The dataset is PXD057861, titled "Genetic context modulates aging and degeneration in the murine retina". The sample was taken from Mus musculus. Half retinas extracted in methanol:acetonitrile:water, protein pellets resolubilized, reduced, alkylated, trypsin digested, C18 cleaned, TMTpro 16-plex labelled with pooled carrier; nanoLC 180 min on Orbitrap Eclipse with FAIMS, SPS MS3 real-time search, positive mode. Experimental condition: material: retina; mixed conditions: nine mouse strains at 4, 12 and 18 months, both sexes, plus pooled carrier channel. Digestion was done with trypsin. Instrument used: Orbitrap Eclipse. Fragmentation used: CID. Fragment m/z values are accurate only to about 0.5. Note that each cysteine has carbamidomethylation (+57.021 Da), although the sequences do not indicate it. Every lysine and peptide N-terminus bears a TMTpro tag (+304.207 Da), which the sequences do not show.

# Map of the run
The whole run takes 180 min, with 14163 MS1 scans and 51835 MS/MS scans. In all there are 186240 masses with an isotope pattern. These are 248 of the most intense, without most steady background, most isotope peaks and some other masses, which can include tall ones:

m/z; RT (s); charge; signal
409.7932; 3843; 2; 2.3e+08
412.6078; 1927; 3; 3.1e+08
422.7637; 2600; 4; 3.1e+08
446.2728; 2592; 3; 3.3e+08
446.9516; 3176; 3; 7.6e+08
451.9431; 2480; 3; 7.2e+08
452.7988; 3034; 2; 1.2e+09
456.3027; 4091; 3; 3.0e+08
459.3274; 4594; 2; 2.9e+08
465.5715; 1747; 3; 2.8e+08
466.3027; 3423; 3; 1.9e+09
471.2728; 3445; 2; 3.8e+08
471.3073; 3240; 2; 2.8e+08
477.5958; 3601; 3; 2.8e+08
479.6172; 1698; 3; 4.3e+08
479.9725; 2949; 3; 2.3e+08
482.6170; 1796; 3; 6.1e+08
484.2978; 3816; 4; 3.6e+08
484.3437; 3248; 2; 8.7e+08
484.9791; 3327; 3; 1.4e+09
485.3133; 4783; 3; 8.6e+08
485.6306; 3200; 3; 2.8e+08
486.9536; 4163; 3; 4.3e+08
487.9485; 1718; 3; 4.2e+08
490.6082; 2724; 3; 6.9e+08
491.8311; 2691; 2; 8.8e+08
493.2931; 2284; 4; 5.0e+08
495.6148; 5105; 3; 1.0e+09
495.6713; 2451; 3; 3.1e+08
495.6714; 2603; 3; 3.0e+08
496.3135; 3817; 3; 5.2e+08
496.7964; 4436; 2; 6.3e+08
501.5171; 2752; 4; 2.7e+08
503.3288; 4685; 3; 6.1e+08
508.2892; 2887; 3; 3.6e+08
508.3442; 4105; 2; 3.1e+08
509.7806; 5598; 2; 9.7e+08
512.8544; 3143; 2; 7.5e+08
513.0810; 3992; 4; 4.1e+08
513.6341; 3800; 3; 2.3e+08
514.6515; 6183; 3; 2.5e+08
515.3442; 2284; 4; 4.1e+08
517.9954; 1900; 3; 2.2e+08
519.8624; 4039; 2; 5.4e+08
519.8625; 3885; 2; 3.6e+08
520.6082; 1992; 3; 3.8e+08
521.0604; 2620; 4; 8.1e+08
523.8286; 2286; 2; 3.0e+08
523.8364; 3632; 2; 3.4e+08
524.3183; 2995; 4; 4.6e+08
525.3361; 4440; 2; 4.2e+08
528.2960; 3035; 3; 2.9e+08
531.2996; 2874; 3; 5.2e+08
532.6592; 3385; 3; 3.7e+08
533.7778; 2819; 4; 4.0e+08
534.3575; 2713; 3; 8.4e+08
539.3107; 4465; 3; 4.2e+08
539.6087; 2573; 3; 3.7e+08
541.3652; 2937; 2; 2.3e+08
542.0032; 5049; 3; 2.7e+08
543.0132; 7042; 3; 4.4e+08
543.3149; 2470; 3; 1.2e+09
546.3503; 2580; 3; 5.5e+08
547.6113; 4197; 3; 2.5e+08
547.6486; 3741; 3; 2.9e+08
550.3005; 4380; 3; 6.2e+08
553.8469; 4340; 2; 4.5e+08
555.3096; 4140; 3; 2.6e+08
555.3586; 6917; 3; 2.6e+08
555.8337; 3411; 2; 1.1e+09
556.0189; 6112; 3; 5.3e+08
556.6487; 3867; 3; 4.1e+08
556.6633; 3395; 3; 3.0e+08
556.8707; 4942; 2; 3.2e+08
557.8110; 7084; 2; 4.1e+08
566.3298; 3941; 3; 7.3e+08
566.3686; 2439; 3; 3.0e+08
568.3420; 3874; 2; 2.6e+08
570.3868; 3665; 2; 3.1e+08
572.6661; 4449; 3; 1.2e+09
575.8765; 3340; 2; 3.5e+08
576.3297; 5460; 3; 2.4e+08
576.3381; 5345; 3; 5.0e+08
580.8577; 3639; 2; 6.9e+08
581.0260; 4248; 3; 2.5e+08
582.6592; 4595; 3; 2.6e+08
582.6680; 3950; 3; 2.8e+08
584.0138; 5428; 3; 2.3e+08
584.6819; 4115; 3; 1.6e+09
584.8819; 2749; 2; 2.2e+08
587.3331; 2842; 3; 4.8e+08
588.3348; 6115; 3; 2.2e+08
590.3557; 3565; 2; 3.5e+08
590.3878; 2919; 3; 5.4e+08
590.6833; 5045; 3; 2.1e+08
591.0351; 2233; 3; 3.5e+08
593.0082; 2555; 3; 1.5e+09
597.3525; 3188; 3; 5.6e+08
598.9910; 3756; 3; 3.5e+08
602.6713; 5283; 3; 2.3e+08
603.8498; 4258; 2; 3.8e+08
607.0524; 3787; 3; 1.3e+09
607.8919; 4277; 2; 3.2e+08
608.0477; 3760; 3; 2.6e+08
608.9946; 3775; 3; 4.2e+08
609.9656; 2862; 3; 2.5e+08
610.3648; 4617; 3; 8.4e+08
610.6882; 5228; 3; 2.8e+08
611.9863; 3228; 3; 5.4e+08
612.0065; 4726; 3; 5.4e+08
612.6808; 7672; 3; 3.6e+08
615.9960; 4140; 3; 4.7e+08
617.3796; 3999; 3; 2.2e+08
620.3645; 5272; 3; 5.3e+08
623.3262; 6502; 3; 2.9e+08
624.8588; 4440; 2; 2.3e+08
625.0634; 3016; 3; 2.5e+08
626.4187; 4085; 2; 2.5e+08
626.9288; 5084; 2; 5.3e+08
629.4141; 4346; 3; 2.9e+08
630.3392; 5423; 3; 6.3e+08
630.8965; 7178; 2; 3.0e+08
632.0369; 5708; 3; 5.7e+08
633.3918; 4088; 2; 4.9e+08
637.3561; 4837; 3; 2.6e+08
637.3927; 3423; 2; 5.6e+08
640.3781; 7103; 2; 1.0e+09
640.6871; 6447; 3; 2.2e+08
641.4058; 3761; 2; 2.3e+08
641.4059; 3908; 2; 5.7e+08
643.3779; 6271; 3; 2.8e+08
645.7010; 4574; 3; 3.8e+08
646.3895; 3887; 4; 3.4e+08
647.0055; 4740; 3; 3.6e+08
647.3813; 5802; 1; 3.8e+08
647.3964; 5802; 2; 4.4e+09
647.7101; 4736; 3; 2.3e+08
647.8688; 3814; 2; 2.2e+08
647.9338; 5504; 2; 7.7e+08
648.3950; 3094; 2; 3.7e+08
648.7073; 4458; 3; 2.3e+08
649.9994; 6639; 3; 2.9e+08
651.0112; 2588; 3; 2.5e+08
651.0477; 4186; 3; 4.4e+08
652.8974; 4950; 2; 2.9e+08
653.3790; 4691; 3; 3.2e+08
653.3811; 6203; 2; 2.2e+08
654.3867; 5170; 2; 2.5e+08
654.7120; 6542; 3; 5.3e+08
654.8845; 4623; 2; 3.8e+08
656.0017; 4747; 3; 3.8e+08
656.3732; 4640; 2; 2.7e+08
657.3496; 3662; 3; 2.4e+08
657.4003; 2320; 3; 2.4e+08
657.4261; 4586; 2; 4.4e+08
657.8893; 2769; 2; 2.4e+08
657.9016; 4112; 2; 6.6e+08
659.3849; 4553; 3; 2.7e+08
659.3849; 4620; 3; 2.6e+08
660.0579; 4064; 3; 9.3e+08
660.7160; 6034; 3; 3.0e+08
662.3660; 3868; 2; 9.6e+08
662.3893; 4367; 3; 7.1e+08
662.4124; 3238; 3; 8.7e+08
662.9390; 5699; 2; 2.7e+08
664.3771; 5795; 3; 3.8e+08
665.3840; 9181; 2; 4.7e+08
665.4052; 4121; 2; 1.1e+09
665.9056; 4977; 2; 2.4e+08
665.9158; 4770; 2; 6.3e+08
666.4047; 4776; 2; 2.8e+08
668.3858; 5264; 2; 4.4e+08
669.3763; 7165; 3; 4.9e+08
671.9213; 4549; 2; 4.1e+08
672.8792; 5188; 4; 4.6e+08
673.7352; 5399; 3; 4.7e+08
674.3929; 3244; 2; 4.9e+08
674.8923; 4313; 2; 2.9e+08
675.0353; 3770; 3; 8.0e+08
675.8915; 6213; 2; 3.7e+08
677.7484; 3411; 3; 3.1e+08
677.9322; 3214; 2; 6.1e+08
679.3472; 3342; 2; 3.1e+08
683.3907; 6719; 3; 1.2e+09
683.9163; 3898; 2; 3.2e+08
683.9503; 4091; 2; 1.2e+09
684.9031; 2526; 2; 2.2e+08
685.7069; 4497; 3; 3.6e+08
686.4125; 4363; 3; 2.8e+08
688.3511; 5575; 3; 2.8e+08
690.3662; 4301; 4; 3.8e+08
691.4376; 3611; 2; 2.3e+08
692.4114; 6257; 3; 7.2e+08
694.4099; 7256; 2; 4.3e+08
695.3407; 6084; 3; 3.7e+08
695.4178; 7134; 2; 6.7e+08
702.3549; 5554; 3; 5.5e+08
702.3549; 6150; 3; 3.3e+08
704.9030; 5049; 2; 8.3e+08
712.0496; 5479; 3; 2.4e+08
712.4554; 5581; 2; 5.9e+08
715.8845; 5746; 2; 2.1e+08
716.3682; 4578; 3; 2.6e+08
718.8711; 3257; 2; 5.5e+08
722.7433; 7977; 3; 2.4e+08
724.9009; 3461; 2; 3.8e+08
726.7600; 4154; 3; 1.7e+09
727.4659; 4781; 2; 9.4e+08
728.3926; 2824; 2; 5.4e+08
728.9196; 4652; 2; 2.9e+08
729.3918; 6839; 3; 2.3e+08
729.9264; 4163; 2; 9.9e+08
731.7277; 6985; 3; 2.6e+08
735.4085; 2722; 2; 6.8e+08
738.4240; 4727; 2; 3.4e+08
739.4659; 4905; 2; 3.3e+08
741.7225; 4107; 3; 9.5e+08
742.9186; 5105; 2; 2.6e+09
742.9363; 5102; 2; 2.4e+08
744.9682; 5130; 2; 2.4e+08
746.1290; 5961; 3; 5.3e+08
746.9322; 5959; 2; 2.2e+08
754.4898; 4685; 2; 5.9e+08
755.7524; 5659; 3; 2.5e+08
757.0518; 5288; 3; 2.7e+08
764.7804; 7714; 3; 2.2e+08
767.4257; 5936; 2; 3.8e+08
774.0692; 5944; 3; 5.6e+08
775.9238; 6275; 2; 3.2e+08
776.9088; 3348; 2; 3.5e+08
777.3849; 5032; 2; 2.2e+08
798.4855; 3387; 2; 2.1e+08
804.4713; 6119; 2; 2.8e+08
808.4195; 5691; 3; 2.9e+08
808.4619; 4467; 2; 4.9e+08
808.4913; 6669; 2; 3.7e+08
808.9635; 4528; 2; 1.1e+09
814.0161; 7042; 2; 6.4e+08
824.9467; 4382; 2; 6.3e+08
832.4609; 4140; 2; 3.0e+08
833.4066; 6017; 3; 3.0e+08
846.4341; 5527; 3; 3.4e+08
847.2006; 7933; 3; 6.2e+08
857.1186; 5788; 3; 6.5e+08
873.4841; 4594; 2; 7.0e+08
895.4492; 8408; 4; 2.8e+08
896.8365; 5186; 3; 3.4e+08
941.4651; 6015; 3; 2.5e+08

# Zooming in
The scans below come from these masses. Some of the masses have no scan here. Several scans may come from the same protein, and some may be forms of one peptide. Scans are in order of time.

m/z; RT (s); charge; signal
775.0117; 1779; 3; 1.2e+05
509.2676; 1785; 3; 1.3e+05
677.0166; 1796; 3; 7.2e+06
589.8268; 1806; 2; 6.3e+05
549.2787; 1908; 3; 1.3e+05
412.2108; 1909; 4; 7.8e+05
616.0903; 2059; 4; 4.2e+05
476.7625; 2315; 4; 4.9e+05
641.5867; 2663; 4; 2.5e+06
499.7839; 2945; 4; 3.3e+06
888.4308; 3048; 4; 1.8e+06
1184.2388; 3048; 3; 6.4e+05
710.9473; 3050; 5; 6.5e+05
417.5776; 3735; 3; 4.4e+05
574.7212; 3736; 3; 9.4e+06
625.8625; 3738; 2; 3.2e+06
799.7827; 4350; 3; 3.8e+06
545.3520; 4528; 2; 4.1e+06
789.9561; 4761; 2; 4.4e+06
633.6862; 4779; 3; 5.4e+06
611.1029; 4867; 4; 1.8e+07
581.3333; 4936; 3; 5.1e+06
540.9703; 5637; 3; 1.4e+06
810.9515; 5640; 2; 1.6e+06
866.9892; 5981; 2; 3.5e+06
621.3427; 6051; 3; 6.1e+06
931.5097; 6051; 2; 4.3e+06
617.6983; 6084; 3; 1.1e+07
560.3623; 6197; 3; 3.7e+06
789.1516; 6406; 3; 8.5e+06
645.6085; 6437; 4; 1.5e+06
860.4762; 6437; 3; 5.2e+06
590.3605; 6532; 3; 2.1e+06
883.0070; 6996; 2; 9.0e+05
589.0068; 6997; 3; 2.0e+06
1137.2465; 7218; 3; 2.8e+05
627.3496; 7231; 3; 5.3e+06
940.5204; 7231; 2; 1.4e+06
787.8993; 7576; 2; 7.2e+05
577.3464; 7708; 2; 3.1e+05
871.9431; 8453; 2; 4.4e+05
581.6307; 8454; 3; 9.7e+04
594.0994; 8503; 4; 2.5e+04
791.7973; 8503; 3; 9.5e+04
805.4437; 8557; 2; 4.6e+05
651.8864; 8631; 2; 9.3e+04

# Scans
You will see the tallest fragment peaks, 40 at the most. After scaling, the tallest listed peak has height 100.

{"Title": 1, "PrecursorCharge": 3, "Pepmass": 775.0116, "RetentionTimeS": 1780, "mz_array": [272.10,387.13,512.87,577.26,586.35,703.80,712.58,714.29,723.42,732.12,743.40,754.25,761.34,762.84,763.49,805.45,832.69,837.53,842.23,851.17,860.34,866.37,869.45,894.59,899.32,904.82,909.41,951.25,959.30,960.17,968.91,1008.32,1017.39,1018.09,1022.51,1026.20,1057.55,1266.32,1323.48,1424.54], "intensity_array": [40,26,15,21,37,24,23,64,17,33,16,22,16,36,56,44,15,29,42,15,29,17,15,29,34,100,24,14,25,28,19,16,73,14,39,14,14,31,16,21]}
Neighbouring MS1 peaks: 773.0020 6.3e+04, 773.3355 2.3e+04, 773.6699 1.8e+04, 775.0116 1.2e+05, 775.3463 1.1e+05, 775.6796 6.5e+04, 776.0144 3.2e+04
Identified fragments: {"272.10": "y2", "387.13": "y3", "586.35": "y5", "714.29": "y6", "842.23": "y8", "899.32": "y9", "1057.55": "y11", "837.53": "b5", "894.59": "b6", "1022.51": "b7", "1266.32": "b9", "1323.48": "b10", "1424.54": "b11", "712.58": "b11 2+", "805.45": "b14 2+", "869.45": "b15 2+", "904.82": "b16 2+", "968.91": "b17 2+", "1026.20": "b18 2+", "703.80": "b11-H2O 2+", "732.12": "b12-H2O 2+", "860.34": "b15-H2O 2+", "960.17": "b17-H2O 2+", "1017.39": "b18-H2O 2+", "866.37": "a6"}
Call: EEGGCGQDEGTGGAQAQDPR (99%)

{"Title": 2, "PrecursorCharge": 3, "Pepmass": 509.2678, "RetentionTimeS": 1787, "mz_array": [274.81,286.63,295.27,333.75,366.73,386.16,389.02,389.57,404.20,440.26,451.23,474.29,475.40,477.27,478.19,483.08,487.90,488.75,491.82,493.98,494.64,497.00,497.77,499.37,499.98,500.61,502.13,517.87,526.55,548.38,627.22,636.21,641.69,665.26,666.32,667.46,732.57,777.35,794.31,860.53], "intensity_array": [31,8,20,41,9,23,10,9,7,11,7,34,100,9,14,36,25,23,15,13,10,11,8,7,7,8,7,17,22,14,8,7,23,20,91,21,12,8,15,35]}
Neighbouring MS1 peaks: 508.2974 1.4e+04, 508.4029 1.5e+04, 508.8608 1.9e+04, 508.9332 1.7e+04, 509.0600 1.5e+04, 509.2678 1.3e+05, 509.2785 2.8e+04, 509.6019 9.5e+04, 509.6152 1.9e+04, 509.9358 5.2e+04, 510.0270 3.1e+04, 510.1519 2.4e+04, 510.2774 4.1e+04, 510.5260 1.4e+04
Identified fragments: {"440.26": "y4", "666.32": "y6", "333.75": "y6 2+", "794.31": "y7", "478.19": "y8 2+", "526.55": "y9 2+", "404.20": "b1", "475.40": "b2", "732.57": "b4", "860.53": "b5", "667.46": "y6 isotope"}
Call: VAPCQPEGAHR (99%)

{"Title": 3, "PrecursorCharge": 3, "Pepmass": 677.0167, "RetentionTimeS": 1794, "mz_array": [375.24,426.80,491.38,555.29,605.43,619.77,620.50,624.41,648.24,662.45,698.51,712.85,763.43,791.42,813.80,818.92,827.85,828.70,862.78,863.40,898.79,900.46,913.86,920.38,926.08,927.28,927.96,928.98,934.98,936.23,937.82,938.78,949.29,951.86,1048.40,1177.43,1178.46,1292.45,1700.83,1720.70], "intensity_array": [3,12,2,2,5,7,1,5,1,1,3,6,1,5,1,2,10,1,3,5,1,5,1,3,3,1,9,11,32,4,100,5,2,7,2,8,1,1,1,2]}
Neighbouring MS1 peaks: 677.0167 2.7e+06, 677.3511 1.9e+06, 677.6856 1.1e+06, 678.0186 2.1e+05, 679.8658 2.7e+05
Identified fragments: {"375.24": "y3", "605.43": "y5", "791.42": "y7", "920.38": "y8", "1048.40": "y9", "1177.43": "y10", "1292.45": "y11", "426.80": "b2 2+", "491.38": "b3 2+", "555.29": "b4 2+", "619.77": "b5 2+", "712.85": "b7 2+", "827.85": "b9 2+", "863.40": "b10 2+", "927.96": "b11 2+", "1178.46": "y10 isotope"}
Call: KDEQEGETEAER (99%)

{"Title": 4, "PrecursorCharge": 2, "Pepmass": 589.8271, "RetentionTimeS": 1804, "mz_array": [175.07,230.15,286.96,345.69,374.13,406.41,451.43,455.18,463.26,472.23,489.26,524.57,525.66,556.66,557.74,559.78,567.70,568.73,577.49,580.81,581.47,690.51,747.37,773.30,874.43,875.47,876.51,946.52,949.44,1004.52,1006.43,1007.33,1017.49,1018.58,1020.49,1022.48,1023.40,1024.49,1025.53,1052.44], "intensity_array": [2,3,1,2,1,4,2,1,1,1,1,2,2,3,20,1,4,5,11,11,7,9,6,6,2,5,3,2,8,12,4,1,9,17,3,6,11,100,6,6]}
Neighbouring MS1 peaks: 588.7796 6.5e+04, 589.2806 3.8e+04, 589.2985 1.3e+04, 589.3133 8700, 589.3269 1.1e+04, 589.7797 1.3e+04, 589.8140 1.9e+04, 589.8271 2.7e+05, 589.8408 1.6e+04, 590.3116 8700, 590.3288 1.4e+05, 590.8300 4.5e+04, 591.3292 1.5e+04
Identified fragments: {"175.07": "y1", "773.30": "y7", "406.41": "b1", "577.49": "b3", "690.51": "b4", "747.37": "b5", "875.47": "b6", "1004.52": "b7", "580.81": "p-H2O 2+", "876.51": "b6 isotope"}
Call: TGNIGQER (99%)

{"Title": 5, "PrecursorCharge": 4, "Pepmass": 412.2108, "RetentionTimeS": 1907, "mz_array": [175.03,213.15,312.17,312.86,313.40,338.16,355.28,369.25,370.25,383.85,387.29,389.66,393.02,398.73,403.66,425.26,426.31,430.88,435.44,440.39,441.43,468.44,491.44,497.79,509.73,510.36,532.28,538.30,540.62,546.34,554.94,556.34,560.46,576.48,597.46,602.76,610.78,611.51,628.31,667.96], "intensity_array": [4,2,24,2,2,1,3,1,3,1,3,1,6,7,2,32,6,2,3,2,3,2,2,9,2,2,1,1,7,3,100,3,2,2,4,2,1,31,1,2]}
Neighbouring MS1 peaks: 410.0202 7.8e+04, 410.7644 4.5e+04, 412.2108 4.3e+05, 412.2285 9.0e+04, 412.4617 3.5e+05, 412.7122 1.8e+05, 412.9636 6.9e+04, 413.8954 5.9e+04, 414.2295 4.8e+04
Identified fragments: {"175.03": "y1", "312.17": "y2", "425.26": "y3", "509.73": "y8 2+", "497.79": "b5 2+", "554.94": "b6 2+", "611.51": "b7 2+", "426.31": "y3 isotope"}
Call: YCHDNNIIHR (99%)

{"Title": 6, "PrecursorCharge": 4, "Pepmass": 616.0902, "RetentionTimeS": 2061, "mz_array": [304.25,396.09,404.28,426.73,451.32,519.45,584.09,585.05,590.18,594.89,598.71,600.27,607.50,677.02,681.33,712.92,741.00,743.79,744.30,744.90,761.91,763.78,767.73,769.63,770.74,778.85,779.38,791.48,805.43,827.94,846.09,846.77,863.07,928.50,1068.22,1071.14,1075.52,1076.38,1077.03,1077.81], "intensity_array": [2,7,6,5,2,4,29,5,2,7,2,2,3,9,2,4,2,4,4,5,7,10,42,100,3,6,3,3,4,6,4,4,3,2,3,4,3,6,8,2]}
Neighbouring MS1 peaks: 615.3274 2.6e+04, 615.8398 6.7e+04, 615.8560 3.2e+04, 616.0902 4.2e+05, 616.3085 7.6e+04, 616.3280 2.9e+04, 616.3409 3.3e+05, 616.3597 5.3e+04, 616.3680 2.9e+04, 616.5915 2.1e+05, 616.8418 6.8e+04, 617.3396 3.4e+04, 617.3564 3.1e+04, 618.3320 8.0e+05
Identified fragments: {"451.32": "y1", "607.50": "y2", "304.25": "y2 2+", "404.28": "y4 2+", "519.45": "y6 2+", "584.09": "y7 2+", "677.02": "y9 2+", "741.00": "y10 2+", "805.43": "y11 2+", "863.07": "y12 2+", "712.92": "b7 2+", "763.78": "b8 2+", "827.94": "b9 2+"}
Call: KDEQEGETEAERK (99%)

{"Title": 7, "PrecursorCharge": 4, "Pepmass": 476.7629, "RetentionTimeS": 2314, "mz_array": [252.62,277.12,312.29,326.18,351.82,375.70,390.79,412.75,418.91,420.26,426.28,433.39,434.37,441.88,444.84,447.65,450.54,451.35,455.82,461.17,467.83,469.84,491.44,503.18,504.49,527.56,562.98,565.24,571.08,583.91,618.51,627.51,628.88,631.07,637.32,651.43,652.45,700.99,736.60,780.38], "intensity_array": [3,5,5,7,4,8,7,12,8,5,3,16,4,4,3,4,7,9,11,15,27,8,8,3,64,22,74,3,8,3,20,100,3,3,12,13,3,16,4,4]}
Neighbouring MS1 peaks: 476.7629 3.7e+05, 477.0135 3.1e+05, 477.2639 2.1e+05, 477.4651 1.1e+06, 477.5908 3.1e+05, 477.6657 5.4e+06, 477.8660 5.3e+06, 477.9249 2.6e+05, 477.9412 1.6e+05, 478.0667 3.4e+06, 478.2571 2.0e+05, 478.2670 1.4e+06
Identified fragments: {"451.35": "y1", "469.84": "y5 2+", "527.56": "y6 2+", "562.98": "y7 2+", "627.51": "y8 2+", "700.99": "y9 2+", "467.83": "y9 3+", "736.60": "y10 2+", "504.49": "b2", "651.43": "b3", "780.38": "b4", "426.28": "b5 2+", "618.51": "y8-H2O 2+", "433.39": "b1 or y1-H2O", "652.45": "b3 isotope"}
Call: QAFEADVHHNK (99%)

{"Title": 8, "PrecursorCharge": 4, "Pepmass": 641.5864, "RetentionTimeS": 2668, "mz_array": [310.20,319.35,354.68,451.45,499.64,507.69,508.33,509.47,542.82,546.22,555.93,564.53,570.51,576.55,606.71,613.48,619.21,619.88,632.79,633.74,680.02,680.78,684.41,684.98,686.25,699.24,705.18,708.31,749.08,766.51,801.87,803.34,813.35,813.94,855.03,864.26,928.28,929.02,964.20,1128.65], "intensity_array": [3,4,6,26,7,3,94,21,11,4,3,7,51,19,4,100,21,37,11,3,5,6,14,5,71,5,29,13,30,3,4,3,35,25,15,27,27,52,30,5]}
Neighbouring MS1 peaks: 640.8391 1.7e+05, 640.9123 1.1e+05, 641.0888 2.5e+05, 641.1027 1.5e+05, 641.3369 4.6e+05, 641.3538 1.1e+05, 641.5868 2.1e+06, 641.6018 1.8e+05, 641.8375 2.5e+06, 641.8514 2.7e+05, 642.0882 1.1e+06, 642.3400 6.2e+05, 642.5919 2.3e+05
Identified fragments: {"451.45": "y1", "508.33": "y2", "319.35": "y3 2+", "708.31": "y4", "354.68": "y4 2+", "555.93": "b4 2+", "619.88": "b5 2+", "684.41": "b6 2+", "749.08": "b7 2+", "813.35": "b8 2+", "864.26": "b9 2+", "928.28": "b10 2+", "964.20": "b11 2+", "855.03": "b9-H2O 2+", "509.47": "y2 isotope"}
Call: KEDEQEEETEAEGK (99%)

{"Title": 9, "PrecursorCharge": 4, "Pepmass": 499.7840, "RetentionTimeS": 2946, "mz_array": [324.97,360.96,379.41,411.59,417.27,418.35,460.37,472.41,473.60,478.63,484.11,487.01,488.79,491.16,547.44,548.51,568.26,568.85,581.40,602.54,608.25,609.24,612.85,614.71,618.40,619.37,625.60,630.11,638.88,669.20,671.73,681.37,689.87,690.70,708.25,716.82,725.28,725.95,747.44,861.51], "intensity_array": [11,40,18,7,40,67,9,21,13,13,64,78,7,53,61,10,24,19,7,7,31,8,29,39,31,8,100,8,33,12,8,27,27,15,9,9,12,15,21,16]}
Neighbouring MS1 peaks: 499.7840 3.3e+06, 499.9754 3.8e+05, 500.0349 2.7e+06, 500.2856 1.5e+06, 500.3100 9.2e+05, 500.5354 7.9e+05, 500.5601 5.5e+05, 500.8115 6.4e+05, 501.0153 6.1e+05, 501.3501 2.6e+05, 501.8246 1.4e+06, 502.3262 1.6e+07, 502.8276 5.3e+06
Identified fragments: {"360.96": "y3 2+", "487.01": "y5 2+", "324.97": "y5 3+", "568.26": "y6 2+", "379.41": "y6 3+", "625.60": "y7 2+", "417.27": "y7 3+", "689.87": "y8 2+", "460.37": "y8 3+", "484.11": "y9 3+", "418.35": "b1", "547.44": "b2", "618.40": "b3", "747.44": "b4", "861.51": "b5", "581.40": "b7 2+", "638.88": "b8 2+", "608.25": "b10 3+", "548.51": "b2 isotope", "619.37": "b3 isotope"}
Call: LEAENYHDIKR (99%)

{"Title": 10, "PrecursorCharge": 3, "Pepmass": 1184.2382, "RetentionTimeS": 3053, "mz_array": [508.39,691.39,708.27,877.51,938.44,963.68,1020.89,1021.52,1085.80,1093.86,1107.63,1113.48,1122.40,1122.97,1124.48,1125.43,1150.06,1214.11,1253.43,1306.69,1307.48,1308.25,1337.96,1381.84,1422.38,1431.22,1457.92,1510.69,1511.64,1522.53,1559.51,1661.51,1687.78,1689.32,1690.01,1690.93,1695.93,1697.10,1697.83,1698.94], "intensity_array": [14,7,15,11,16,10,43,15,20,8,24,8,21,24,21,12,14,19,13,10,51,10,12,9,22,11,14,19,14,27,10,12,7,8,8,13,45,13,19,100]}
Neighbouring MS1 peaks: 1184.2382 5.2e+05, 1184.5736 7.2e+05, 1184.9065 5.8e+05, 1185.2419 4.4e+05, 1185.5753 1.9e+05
Identified fragments: {"508.39": "y2", "708.27": "y4", "938.44": "y6", "1124.48": "y8", "1253.43": "y9", "1381.84": "y10", "1510.69": "y11", "1093.86": "y14 2+", "1122.97": "y15 2+", "1337.96": "y19 2+", "1559.51": "y23 2+", "877.51": "b5", "1307.48": "b9", "963.68": "b12 2+", "1020.89": "b13 2+", "1214.11": "b16 2+", "1457.92": "b21 2+", "1522.53": "b22 2+", "1113.48": "y15-H2O 2+", "1085.80": "b14 2+ or y14-NH3 2+", "1107.63": "b7 or y8-NH3", "1422.38": "b20 2+ or y21-NH3 2+", "1125.43": "y8 isotope", "1511.64": "y11 isotope"}
Call: EQEGETEAEGKEDEQEGETEAEGK (99%)

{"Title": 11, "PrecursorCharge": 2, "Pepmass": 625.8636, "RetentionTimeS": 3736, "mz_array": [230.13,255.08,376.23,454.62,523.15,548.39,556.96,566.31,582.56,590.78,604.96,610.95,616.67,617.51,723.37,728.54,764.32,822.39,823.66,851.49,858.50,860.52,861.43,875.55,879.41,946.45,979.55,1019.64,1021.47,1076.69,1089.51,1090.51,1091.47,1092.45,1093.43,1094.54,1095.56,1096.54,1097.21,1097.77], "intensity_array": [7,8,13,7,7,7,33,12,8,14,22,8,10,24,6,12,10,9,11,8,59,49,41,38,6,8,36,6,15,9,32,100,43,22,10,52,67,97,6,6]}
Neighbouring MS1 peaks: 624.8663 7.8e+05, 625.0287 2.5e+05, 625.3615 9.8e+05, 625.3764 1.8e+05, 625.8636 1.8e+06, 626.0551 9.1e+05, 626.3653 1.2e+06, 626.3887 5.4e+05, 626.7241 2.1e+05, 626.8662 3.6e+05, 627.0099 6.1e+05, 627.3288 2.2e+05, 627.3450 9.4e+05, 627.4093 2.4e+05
Identified fragments: {"728.54": "y7", "875.55": "y8", "376.23": "b1", "523.15": "b2", "723.37": "b4", "851.49": "b5", "979.55": "b7", "1076.69": "b8", "255.08": "y2-NH3", "582.56": "a3", "823.66": "a5"}
Call: AFSIQGAPR (99%)

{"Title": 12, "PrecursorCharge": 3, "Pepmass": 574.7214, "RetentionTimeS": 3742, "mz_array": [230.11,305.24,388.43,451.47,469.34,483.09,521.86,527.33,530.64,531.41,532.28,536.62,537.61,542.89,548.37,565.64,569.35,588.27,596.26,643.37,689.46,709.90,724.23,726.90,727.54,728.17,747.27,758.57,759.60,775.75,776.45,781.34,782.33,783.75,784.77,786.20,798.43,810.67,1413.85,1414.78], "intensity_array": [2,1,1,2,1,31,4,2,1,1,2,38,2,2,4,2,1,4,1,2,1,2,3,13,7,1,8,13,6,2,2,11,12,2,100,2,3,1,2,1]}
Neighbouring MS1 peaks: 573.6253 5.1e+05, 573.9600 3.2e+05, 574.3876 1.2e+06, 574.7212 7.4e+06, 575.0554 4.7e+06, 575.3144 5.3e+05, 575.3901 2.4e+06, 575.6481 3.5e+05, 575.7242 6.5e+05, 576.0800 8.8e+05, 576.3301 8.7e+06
Identified fragments: {"451.47": "y1", "548.37": "y2", "758.57": "y4", "483.09": "b4 2+", "588.27": "b6 2+", "759.60": "y4 isotope"}
Call: GGIKPIPK (98%)

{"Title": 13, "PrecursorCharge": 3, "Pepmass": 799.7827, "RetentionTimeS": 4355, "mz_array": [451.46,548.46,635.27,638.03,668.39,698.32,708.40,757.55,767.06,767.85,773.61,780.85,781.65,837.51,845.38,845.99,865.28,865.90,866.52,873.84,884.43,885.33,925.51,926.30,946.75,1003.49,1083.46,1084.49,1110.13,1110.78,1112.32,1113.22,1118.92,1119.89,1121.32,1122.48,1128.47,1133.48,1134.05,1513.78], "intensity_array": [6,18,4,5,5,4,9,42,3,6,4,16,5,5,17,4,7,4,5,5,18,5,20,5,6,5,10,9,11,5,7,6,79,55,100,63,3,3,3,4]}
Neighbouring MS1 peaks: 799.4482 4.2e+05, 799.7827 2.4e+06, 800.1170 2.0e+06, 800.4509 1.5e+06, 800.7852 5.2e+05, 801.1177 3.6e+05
Identified fragments: {"451.46": "y1", "548.46": "y2", "708.40": "y3", "837.51": "y4", "1513.78": "y7", "757.55": "y7 2+", "1003.49": "y11 2+", "668.39": "b3", "884.43": "b5", "1128.47": "b7", "780.85": "b8 2+", "845.38": "b9 2+", "925.51": "b10 2+", "885.33": "b5 isotope"}
Call: SLYSEPFKECPK (99%)

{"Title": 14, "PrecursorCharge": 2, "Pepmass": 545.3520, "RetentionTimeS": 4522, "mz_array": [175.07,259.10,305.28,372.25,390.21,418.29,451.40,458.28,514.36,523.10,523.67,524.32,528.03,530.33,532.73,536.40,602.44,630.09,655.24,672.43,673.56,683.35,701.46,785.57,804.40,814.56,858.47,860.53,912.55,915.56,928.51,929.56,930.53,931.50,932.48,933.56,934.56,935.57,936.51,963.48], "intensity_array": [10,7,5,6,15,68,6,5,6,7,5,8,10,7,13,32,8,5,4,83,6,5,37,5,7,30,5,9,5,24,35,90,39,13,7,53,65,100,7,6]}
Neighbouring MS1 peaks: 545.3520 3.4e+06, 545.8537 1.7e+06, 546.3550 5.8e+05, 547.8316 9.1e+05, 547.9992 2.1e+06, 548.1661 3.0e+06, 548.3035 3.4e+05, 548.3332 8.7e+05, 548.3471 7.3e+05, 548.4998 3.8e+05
Identified fragments: {"175.07": "y1", "672.43": "y6", "418.29": "b1", "602.44": "b3", "701.46": "b4", "814.56": "b5", "915.56": "b6", "259.10": "y2-NH3", "372.25": "y3-NH3", "683.35": "b4-H2O", "390.21": "a1", "536.40": "p-H2O 2+"}
Call: LPSVLTR (95%)

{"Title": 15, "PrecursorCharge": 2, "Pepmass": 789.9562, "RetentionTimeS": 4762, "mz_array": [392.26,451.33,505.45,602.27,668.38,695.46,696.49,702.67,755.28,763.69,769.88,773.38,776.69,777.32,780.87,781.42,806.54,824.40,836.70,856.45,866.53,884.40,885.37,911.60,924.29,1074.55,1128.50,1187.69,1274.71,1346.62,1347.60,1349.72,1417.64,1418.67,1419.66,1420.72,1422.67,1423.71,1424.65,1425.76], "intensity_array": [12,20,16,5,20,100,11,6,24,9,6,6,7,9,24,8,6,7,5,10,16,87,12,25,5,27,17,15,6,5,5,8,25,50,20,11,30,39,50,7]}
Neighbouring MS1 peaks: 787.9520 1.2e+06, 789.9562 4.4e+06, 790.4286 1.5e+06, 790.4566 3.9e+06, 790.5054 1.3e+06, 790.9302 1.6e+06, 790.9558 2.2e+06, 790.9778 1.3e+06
Relative to scan 13, this peptide measures about 818.43 Da lighter. The peaks in common include scan 13's b3, b5, b7 and y1. Shifted by that mass: that scan's y7 to 695.46 (y3 here).
Identified fragments: {"451.33": "y1", "695.46": "y3", "824.40": "y4", "911.60": "y5", "1074.55": "y6", "1187.69": "y7", "392.26": "b1", "505.45": "b2", "668.38": "b3", "884.40": "b5", "1128.50": "b7", "806.54": "y4-H2O", "866.53": "b5-H2O", "856.45": "a5", "780.87": "p-H2O 2+", "696.49": "y3 isotope", "885.37": "b5 isotope"}
Call: SLYSEPFK (99%)

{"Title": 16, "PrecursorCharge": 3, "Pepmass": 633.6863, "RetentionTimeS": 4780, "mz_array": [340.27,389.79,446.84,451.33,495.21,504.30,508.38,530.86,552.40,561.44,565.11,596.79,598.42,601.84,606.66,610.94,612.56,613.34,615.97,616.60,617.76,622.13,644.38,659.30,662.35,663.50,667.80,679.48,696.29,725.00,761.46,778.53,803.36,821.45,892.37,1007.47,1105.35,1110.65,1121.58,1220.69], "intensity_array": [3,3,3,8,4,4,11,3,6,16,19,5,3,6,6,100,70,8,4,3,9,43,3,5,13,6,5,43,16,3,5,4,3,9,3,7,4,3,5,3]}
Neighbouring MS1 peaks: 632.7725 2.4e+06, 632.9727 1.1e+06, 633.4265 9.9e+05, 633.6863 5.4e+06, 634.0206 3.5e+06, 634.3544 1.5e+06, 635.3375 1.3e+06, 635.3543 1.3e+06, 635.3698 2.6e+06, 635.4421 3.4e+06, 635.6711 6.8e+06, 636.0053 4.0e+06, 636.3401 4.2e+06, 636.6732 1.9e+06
Identified fragments: {"451.33": "y1", "508.38": "y2", "679.48": "y4", "340.27": "y4 2+", "778.53": "y5", "389.79": "y5 2+", "446.84": "y6 2+", "821.45": "b5", "1007.47": "b6", "504.30": "b6 2+", "1121.58": "b7", "561.44": "b7 2+", "1220.69": "b8", "610.94": "b8 2+", "696.29": "b10 2+", "725.00": "b11 2+", "662.35": "y4-NH3", "761.46": "y5-NH3", "803.36": "b5-H2O", "552.40": "b7-H2O 2+", "601.84": "b8-H2O 2+"}
Call: VCVGTWNVNGGK (99%)

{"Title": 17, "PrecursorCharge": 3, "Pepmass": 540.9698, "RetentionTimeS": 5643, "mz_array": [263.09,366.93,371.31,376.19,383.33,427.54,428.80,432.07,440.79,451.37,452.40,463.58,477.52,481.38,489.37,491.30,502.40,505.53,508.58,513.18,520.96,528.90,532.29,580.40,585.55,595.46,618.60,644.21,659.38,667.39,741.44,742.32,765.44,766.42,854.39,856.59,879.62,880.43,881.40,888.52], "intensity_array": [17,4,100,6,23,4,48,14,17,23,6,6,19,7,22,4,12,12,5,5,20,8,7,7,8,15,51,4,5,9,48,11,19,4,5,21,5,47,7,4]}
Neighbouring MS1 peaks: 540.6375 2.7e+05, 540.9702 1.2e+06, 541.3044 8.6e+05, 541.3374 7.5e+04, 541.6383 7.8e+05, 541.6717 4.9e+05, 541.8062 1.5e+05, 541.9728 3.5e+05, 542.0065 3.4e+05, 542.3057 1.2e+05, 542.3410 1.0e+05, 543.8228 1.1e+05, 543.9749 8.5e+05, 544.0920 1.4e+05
Identified fragments: {"644.21": "y5", "741.44": "y6", "371.31": "y6 2+", "856.59": "y7", "428.80": "y7 2+", "502.40": "y8 2+", "376.19": "b1", "505.53": "b2", "618.60": "b3", "765.44": "b4", "383.33": "b4 2+", "880.43": "b5", "440.79": "b5 2+", "489.37": "b6 2+", "595.46": "b8 2+", "659.38": "b9 2+", "432.07": "y3 or b5-H2O 2+", "742.32": "y6 isotope", "766.42": "b4 isotope", "881.40": "b5 isotope"}
Call: AELFDPVIQER (99%)

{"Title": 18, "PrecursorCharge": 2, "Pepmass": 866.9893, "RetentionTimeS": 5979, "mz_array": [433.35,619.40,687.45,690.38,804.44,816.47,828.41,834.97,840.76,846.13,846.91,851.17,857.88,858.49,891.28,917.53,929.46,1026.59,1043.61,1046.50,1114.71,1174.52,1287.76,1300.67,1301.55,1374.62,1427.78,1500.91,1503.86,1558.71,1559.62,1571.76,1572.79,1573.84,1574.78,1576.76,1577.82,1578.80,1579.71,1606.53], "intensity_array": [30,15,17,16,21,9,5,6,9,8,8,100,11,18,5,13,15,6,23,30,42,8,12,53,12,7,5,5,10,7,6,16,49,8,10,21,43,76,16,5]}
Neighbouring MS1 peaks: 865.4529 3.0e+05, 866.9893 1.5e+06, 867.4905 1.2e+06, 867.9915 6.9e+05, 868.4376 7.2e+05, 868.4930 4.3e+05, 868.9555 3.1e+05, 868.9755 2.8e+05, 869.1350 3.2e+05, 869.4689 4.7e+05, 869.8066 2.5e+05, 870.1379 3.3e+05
Identified fragments: {"687.45": "y6", "816.47": "y7", "929.46": "y8", "1043.61": "y9", "1114.71": "y10", "1300.67": "y11", "433.35": "b1", "619.40": "b2", "690.38": "b3", "804.44": "b4", "917.53": "b5", "1046.50": "b6", "1174.52": "b7", "1287.76": "b8", "1374.62": "b9", "1558.71": "b11", "1026.59": "y9-NH3", "1427.78": "b10-H2O", "857.88": "p-H2O 2+", "1301.55": "y11 isotope", "1559.62": "b11 isotope"}
Call: QWANLEQLSAIR (99%)

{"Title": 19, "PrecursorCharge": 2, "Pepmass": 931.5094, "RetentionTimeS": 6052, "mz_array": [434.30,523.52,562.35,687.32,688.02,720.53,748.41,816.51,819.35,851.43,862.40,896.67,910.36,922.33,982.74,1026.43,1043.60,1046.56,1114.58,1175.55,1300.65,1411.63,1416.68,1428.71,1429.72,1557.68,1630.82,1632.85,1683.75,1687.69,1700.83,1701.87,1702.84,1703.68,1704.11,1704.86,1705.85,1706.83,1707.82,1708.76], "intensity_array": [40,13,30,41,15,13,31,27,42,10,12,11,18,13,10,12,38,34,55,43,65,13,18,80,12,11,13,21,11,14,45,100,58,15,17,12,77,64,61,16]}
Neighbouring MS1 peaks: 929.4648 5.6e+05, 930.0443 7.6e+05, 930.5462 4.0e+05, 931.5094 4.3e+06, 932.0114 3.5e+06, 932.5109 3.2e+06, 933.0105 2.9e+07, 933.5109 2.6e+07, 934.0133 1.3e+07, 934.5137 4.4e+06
Against scan 18, the neutral mass is about 129.04 Da heavier. The peaks in common include that scan's y6, y7, y9, y10 and y11. Shifted by that mass: that scan's b1 to 562.35 (b2 here), b2 to 748.41 (b3 here), b3 to 819.35 (b4 here), b5 to 1046.56 (b6 here), b6 to 1175.55 (b7 here).
Identified fragments: {"687.32": "y6", "816.51": "y7", "1043.60": "y9", "1114.58": "y10", "1300.65": "y11", "1428.71": "y12", "434.30": "b1", "562.35": "b2", "748.41": "b3", "819.35": "b4", "1046.56": "b6", "1175.55": "b7", "1416.68": "b9", "1026.43": "y9-NH3", "1411.63": "y12-NH3", "1557.68": "b11-NH3", "922.33": "p-H2O 2+", "1429.72": "y12 isotope"}
Call: EQWANLEQLSAIR (99%)

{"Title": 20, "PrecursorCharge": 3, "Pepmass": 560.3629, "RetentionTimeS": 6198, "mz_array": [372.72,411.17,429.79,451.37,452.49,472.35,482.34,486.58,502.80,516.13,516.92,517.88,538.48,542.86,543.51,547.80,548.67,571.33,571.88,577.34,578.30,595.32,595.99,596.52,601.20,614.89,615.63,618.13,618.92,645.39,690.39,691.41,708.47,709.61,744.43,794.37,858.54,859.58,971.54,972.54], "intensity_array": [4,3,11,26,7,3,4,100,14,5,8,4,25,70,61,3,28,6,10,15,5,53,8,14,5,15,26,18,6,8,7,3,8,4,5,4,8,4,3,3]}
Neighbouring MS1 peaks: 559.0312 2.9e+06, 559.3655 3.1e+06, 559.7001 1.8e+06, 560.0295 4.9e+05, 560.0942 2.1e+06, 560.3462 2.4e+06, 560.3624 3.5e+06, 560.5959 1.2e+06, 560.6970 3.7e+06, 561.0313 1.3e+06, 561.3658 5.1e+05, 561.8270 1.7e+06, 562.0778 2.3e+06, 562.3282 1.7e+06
Identified fragments: {"451.37": "y1", "538.48": "y2", "595.32": "y3", "708.47": "y4", "645.39": "b3", "744.43": "b4", "858.54": "b5", "429.79": "b5 2+", "971.54": "b6", "486.58": "b6 2+", "542.86": "b7 2+", "571.33": "b8 2+", "577.34": "y3-H2O", "690.39": "y4-H2O", "614.89": "b9 2+ or y9-H2O 2+", "452.49": "y1 isotope", "578.30": "y3-H2O isotope", "709.61": "y4 isotope", "859.58": "b5 isotope"}
Call: QIVVNLLGSK (99%)

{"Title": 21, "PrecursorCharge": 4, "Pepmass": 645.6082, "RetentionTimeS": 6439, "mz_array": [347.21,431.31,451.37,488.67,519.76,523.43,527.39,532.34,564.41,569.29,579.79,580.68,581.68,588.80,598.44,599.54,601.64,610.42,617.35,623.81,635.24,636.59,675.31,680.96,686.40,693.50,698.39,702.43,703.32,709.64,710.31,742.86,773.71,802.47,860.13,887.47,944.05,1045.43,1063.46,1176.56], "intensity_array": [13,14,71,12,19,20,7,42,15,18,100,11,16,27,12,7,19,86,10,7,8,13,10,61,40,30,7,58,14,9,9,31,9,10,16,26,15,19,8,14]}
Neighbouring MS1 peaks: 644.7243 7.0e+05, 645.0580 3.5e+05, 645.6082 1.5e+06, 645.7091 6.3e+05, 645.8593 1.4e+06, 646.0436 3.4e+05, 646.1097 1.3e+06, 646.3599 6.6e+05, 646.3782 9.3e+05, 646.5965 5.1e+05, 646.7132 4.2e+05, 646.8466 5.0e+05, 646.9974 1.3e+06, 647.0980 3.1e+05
Identified fragments: {"451.37": "y1", "693.50": "y3", "347.21": "y3 2+", "610.42": "y8 2+", "702.43": "y10 2+", "802.47": "y12 2+", "860.13": "y13 2+", "675.31": "b3", "1063.46": "b6", "532.34": "b6 2+", "1176.56": "b7", "680.96": "b9 2+", "709.64": "b10 2+", "887.47": "b13 2+", "601.64": "y8-H2O 2+", "1045.43": "b6-H2O", "636.59": "b8-H2O 2+", "944.05": "b14 2+ or y14-H2O 2+"}
Call: QQNWDSLIAGDQLINQK (99%)

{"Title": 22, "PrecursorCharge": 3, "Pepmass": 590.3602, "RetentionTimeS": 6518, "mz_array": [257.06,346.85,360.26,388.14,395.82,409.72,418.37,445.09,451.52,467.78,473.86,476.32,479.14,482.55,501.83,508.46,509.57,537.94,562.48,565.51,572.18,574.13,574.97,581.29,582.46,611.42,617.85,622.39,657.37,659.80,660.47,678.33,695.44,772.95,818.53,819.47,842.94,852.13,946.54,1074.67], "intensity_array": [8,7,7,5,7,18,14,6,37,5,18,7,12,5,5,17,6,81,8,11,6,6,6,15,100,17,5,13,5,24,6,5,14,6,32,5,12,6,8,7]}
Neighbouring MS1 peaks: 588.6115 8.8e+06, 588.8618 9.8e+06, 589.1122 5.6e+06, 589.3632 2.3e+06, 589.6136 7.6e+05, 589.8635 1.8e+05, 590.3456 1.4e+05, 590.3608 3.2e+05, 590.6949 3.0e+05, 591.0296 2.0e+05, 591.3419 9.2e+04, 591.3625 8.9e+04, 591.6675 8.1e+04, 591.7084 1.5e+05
Identified fragments: {"451.52": "y1", "582.46": "y2", "695.44": "y3", "476.32": "y5 2+", "418.37": "b1", "622.39": "b3", "818.53": "b5", "409.72": "b5 2+", "946.54": "b6", "473.86": "b6 2+", "1074.67": "b7", "537.94": "b7 2+", "659.80": "b9 2+", "819.47": "b5 isotope"}
Call: IFGPVQQIMK (99%)

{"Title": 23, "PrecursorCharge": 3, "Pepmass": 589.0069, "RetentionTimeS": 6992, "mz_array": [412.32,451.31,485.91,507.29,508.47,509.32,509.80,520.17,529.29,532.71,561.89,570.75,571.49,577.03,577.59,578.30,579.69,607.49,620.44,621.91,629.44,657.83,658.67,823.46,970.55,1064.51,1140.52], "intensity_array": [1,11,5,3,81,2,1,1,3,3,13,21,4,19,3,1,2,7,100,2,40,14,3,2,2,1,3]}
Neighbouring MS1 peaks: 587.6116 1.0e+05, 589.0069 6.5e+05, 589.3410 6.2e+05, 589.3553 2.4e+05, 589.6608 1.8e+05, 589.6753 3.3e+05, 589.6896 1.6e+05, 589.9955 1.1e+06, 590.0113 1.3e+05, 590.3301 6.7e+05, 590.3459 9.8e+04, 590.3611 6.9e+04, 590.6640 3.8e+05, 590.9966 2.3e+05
Identified fragments: {"451.31": "y1", "508.47": "y2", "607.49": "y3", "823.46": "b4", "970.55": "b5", "485.91": "b5 2+", "629.44": "b8 2+", "657.83": "b9 2+", "1140.52": "b7-H2O", "570.75": "b7-H2O 2+", "620.44": "b8-H2O 2+", "509.32": "y2 isotope"}
Call: LEEFFSTVGK (99%)

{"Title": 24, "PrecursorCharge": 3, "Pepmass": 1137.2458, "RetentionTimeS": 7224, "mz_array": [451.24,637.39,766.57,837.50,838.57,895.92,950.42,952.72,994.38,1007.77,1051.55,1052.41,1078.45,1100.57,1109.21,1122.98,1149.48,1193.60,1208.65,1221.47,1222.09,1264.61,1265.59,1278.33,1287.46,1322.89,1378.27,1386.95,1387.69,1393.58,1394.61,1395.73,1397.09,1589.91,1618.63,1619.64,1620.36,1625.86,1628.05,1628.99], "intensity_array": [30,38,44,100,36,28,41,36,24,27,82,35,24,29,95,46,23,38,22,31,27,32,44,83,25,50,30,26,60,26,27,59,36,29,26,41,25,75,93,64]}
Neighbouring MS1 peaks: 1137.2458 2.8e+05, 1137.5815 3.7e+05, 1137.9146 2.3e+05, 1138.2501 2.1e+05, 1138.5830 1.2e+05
Identified fragments: {"451.24": "y1", "637.39": "y2", "766.57": "y3", "837.50": "y4", "950.42": "y5", "1193.60": "y8", "1395.73": "y10", "1589.91": "y12", "895.92": "y14 2+", "952.72": "y15 2+", "1078.45": "b7", "1149.48": "b8", "1264.61": "b9", "1393.58": "b10", "1619.64": "b12", "1007.77": "b16 2+", "1109.21": "b18 2+", "1287.46": "b22 2+", "1322.89": "b23 2+", "1278.33": "b22-H2O 2+", "1378.27": "b24-H2O 2+", "1051.55": "y6 or b17 2+", "1386.95": "b24 2+ or y23-H2O 2+", "838.57": "y4 isotope", "1394.61": "b10 isotope"}
Call: VDTVNNMADELINSGHSDAATIAEWK (99%)

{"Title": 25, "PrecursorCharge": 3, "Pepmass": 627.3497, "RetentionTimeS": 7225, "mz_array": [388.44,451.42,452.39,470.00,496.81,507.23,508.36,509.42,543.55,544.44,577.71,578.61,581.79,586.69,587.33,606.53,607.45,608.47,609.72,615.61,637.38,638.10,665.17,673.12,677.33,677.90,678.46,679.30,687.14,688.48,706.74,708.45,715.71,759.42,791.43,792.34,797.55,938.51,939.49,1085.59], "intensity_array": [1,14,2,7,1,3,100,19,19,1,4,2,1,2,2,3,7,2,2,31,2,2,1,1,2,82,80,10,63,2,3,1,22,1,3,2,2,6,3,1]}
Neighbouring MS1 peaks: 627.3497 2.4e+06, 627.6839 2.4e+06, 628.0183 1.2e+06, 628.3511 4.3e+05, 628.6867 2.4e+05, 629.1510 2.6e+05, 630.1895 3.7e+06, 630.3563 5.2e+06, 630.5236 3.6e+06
Compared with scan 23, this peptide measures about 115.03 Da heavier. Recurring here: scan 23's y1, y2 and y3. Moved by the same mass, divided by the ion's charge: scan 23's b4 to 938.51 (b5 here), b5 to 1085.59 (b6 here), b5 2+ to 543.55 (b6 2+ here), b8 2+ to 687.14 (b9 2+ here), b9 2+ to 715.71 (b10 2+ here).
Identified fragments: {"451.42": "y1", "508.36": "y2", "607.45": "y3", "791.43": "b4", "938.51": "b5", "470.00": "b5 2+", "1085.59": "b6", "543.55": "b6 2+", "687.14": "b9 2+", "715.71": "b10 2+", "677.90": "b9-H2O 2+", "452.39": "y1 isotope", "509.42": "y2 isotope", "608.47": "y3 isotope", "939.49": "b5 isotope"}
Call: DLEEFFSTVGK (99%)

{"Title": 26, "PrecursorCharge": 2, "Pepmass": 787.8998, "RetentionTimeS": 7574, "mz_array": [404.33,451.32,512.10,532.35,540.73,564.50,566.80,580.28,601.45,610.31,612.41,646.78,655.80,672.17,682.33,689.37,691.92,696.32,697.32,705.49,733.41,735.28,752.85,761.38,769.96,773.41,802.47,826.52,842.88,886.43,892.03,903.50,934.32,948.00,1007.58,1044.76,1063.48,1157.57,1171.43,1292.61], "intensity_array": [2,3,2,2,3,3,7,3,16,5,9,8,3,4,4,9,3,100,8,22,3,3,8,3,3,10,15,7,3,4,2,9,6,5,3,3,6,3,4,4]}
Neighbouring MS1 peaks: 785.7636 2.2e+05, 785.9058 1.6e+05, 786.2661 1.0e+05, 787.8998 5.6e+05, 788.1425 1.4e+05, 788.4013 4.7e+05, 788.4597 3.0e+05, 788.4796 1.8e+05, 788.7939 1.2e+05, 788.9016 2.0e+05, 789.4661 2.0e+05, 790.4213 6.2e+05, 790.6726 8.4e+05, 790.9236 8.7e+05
Identified fragments: {"512.10": "y4", "672.17": "y5", "773.41": "y6", "886.43": "y7", "1171.43": "y10", "404.33": "b1", "689.37": "b4", "802.47": "b5", "903.50": "b6", "1063.48": "b7", "1292.61": "b9-H2O"}
Call: VDGLLTCCSVF (99%)

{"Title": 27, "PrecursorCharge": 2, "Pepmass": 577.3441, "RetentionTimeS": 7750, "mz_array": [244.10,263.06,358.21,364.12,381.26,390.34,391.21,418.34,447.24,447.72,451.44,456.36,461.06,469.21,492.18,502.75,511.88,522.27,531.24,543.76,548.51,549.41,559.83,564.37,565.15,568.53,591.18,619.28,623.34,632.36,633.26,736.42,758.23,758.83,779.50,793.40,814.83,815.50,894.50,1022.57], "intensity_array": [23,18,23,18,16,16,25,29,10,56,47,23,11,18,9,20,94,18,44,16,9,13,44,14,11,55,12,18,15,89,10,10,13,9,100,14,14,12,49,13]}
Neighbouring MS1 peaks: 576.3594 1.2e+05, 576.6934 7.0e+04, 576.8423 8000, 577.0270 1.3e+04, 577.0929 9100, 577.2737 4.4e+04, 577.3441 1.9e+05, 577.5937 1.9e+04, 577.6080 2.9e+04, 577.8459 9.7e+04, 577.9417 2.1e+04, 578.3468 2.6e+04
Identified fragments: {"522.27": "y4", "623.34": "y5", "736.42": "y6", "418.34": "b1", "531.24": "b2", "632.36": "b3", "779.50": "b4", "894.50": "b5", "1022.57": "b6", "358.21": "y3-NH3", "390.34": "a1", "568.53": "p-H2O 2+", "633.26": "b3 isotope"}
Call: ILTFDQL (99%)

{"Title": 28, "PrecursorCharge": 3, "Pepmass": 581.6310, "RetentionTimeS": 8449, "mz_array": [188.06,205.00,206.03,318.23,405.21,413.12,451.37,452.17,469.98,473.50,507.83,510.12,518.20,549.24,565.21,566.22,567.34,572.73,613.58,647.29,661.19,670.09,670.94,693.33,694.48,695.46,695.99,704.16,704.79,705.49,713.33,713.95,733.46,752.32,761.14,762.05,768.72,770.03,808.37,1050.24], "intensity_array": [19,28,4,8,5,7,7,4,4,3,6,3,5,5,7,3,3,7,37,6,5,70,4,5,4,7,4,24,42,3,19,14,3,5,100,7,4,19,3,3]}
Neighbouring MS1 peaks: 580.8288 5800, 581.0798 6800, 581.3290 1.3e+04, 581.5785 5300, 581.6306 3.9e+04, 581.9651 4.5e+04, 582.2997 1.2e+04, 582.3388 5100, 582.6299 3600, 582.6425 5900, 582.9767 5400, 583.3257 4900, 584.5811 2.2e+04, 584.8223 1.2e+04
Identified fragments: {"205.00": "y1", "318.23": "y2", "405.21": "y3", "518.20": "y4", "647.29": "y5", "1050.24": "y8", "565.21": "b2", "693.33": "b3", "808.37": "b4", "613.58": "b7 2+", "670.09": "b8 2+", "713.33": "b9 2+", "770.03": "b10 2+", "704.79": "b9-H2O 2+", "761.14": "b10-H2O 2+", "566.22": "b2 isotope"}
Call: FLQDCQELSLW (90%)

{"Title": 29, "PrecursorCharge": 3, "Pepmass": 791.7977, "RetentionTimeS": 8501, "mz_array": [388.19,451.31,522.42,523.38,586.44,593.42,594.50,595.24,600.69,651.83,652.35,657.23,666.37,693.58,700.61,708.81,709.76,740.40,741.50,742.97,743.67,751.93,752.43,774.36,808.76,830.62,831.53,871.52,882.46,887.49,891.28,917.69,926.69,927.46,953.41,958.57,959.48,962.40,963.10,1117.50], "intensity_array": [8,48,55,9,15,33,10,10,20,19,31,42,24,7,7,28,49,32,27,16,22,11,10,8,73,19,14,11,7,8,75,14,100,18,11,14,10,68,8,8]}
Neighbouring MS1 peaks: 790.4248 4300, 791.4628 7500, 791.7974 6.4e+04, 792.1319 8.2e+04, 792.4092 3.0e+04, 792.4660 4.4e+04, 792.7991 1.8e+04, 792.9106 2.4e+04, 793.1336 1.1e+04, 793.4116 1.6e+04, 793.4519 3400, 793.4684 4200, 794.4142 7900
Identified fragments: {"451.31": "y1", "522.42": "y2", "593.42": "y3", "740.40": "y4", "871.52": "y5", "958.57": "y6", "700.61": "y11 2+", "830.62": "b5", "887.49": "b6", "595.24": "b10 2+", "652.35": "b11 2+", "708.81": "b12 2+", "751.93": "b13 2+", "891.28": "b15 2+", "926.69": "b16 2+", "962.40": "b17 2+", "586.44": "b10-H2O 2+", "742.97": "b13-H2O 2+", "808.76": "b14-H2O 2+", "917.69": "b16-H2O 2+", "523.38": "y2 isotope", "594.50": "y3 isotope", "959.48": "y6 isotope"}
Call: VVLDVGSGTGILSMFAAK (99%)

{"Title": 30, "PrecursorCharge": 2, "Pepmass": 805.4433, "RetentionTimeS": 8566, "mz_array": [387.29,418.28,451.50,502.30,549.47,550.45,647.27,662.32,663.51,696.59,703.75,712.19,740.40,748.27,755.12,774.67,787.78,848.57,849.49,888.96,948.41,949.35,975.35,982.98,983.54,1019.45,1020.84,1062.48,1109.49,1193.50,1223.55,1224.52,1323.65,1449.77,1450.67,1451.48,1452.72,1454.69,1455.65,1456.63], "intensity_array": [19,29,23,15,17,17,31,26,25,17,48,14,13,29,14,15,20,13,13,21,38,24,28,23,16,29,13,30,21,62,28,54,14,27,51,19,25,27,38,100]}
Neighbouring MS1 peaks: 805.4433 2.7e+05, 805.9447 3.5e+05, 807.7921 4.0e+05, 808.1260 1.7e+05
Identified fragments: {"387.29": "y3", "502.30": "y4", "948.41": "y7", "418.28": "b1", "549.47": "b2", "662.32": "b3", "848.57": "b4", "1223.55": "b7", "949.35": "y7 isotope"}
Call: LMLWMEDVIR (80%) or something else (20%)

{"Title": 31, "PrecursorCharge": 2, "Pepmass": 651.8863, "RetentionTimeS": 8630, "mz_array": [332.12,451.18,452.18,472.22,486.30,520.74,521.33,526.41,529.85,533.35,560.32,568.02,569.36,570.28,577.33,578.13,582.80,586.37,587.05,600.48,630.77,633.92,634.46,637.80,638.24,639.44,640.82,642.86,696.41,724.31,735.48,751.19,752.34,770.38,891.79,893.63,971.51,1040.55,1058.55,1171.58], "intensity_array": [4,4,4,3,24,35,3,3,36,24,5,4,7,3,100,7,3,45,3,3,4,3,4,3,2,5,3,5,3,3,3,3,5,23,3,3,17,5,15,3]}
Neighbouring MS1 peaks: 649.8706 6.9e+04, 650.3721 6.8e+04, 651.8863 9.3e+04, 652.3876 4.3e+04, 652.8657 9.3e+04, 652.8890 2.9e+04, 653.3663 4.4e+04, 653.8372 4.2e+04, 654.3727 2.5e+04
Identified fragments: {"332.12": "y3", "770.38": "y7", "533.35": "b2", "971.51": "b6", "1058.55": "b7", "1171.58": "b8", "752.34": "y7-H2O", "1040.55": "b7-H2O", "642.86": "p-H2O 2+"}
Call: LDPPPFSLI (99%)

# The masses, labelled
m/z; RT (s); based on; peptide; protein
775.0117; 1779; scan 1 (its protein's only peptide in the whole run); EEGGCGQDEGTGGAQAQDPR; Clic6 (rests on one peptide)
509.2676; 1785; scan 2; VAPCQPEGAHR; Plch2 (or a close relative)
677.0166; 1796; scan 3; KDEQEGETEAER; Slc24a1
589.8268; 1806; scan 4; TGNIGQER; Sptbn1
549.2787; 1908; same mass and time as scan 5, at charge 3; YCHDNNIIHR; Cask
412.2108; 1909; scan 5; YCHDNNIIHR; Cask
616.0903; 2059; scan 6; KDEQEGETEAERK; Slc24a1
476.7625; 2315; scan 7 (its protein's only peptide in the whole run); QAFEADVHHNK; Mpp3 (rests on one peptide)
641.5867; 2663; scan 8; KEDEQEEETEAEGK; Slc24a1
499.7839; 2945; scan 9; LEAENYHDIKR; Sptbn1
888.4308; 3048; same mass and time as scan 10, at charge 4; EQEGETEAEGKEDEQEGETEAEGK; Slc24a1
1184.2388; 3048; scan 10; EQEGETEAEGKEDEQEGETEAEGK; Slc24a1
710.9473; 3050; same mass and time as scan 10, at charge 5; EQEGETEAEGKEDEQEGETEAEGK; Slc24a1
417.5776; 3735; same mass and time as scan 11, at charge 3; AFSIQGAPR; a variant or close relative of Amph
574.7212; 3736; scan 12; GGIKPIPK; Lig3
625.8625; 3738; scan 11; AFSIQGAPR; a variant or close relative of Amph
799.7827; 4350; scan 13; SLYSEPFKECPK; Map6
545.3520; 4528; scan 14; LPSVLTR; Slc24a1 (or a close relative)
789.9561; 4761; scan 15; SLYSEPFK; Map6
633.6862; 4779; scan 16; VCVGTWNVNGGK; Synj1
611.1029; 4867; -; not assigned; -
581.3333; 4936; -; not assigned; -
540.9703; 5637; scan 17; AELFDPVIQER; Ckmt1
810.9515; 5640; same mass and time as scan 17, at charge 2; AELFDPVIQER; Ckmt1
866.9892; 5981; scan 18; QWANLEQLSAIR; Sptbn1
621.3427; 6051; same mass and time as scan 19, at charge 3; EQWANLEQLSAIR; Sptbn1
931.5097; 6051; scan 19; EQWANLEQLSAIR; Sptbn1
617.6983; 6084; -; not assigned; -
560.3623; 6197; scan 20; QIVVNLLGSK; Synj1
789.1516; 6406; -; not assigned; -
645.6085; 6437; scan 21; QQNWDSLIAGDQLINQK; Synj1
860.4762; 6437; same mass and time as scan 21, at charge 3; QQNWDSLIAGDQLINQK; Synj1
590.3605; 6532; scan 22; IFGPVQQIMK; Aldh1a1 (or a close relative)
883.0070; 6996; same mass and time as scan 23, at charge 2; LEEFFSTVGK; Rbm39
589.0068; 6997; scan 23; LEEFFSTVGK; Rbm39
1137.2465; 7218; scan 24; VDTVNNMADELINSGHSDAATIAEWK; Sptbn1
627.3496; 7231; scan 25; DLEEFFSTVGK; Rbm39
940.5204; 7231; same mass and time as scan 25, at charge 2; DLEEFFSTVGK; Rbm39
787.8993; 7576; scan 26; VDGLLTCCSVF; Ddah1
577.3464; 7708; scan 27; ILTFDQL; Rpl18
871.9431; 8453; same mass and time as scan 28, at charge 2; FLQDCQELSLW; Sptbn1
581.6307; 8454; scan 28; FLQDCQELSLW; Sptbn1
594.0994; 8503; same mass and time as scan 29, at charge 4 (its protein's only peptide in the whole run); VVLDVGSGTGILSMFAAK; Prmt8 (rests on one peptide)
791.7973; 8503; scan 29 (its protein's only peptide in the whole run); VVLDVGSGTGILSMFAAK; Prmt8 (rests on one peptide)
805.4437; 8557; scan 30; LMLWMEDVIR (uncertain); Sptbn1, if the peptide is right
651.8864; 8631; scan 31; LDPPPFSLI; Synj1

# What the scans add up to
- Scans 3, 6, 8, 10 and 14: 5 peptides of Sodium/potassium/calcium exchanger 1 (Slc24a1, Q91WD8). These scans cover residues 616-622 and 737-786 of its 1130 residues. 1 of the peptides could also come from a close relative.
- Scans 4, 9, 18, 19, 24 and 28: 6 peptides of Spectrin beta chain, non-erythrocytic 1 (Sptbn1, Q62261). These scans cover residues 488-498, 724-736, 1280-1290 and 1747-1780 of its 2363 residues. Scan 30 may belong here too.
- Scans 13 and 15: 2 peptides of Microtubule-associated protein 6 (Map6, Q7TSJ2). These scans cover residues 491-502 of its 906 residues.
- Scans 16, 20, 21 and 31: 4 peptides of Synaptojanin-1 (Synj1, Q8CHC4). These scans cover residues 13-21, 296-305, 535-546 and 748-764 of its 1574 residues.
- Scans 23 and 25: 2 peptides of RNA-binding protein 39 (Rbm39, Q8VH51). These scans cover residues 168-178 of its 530 residues.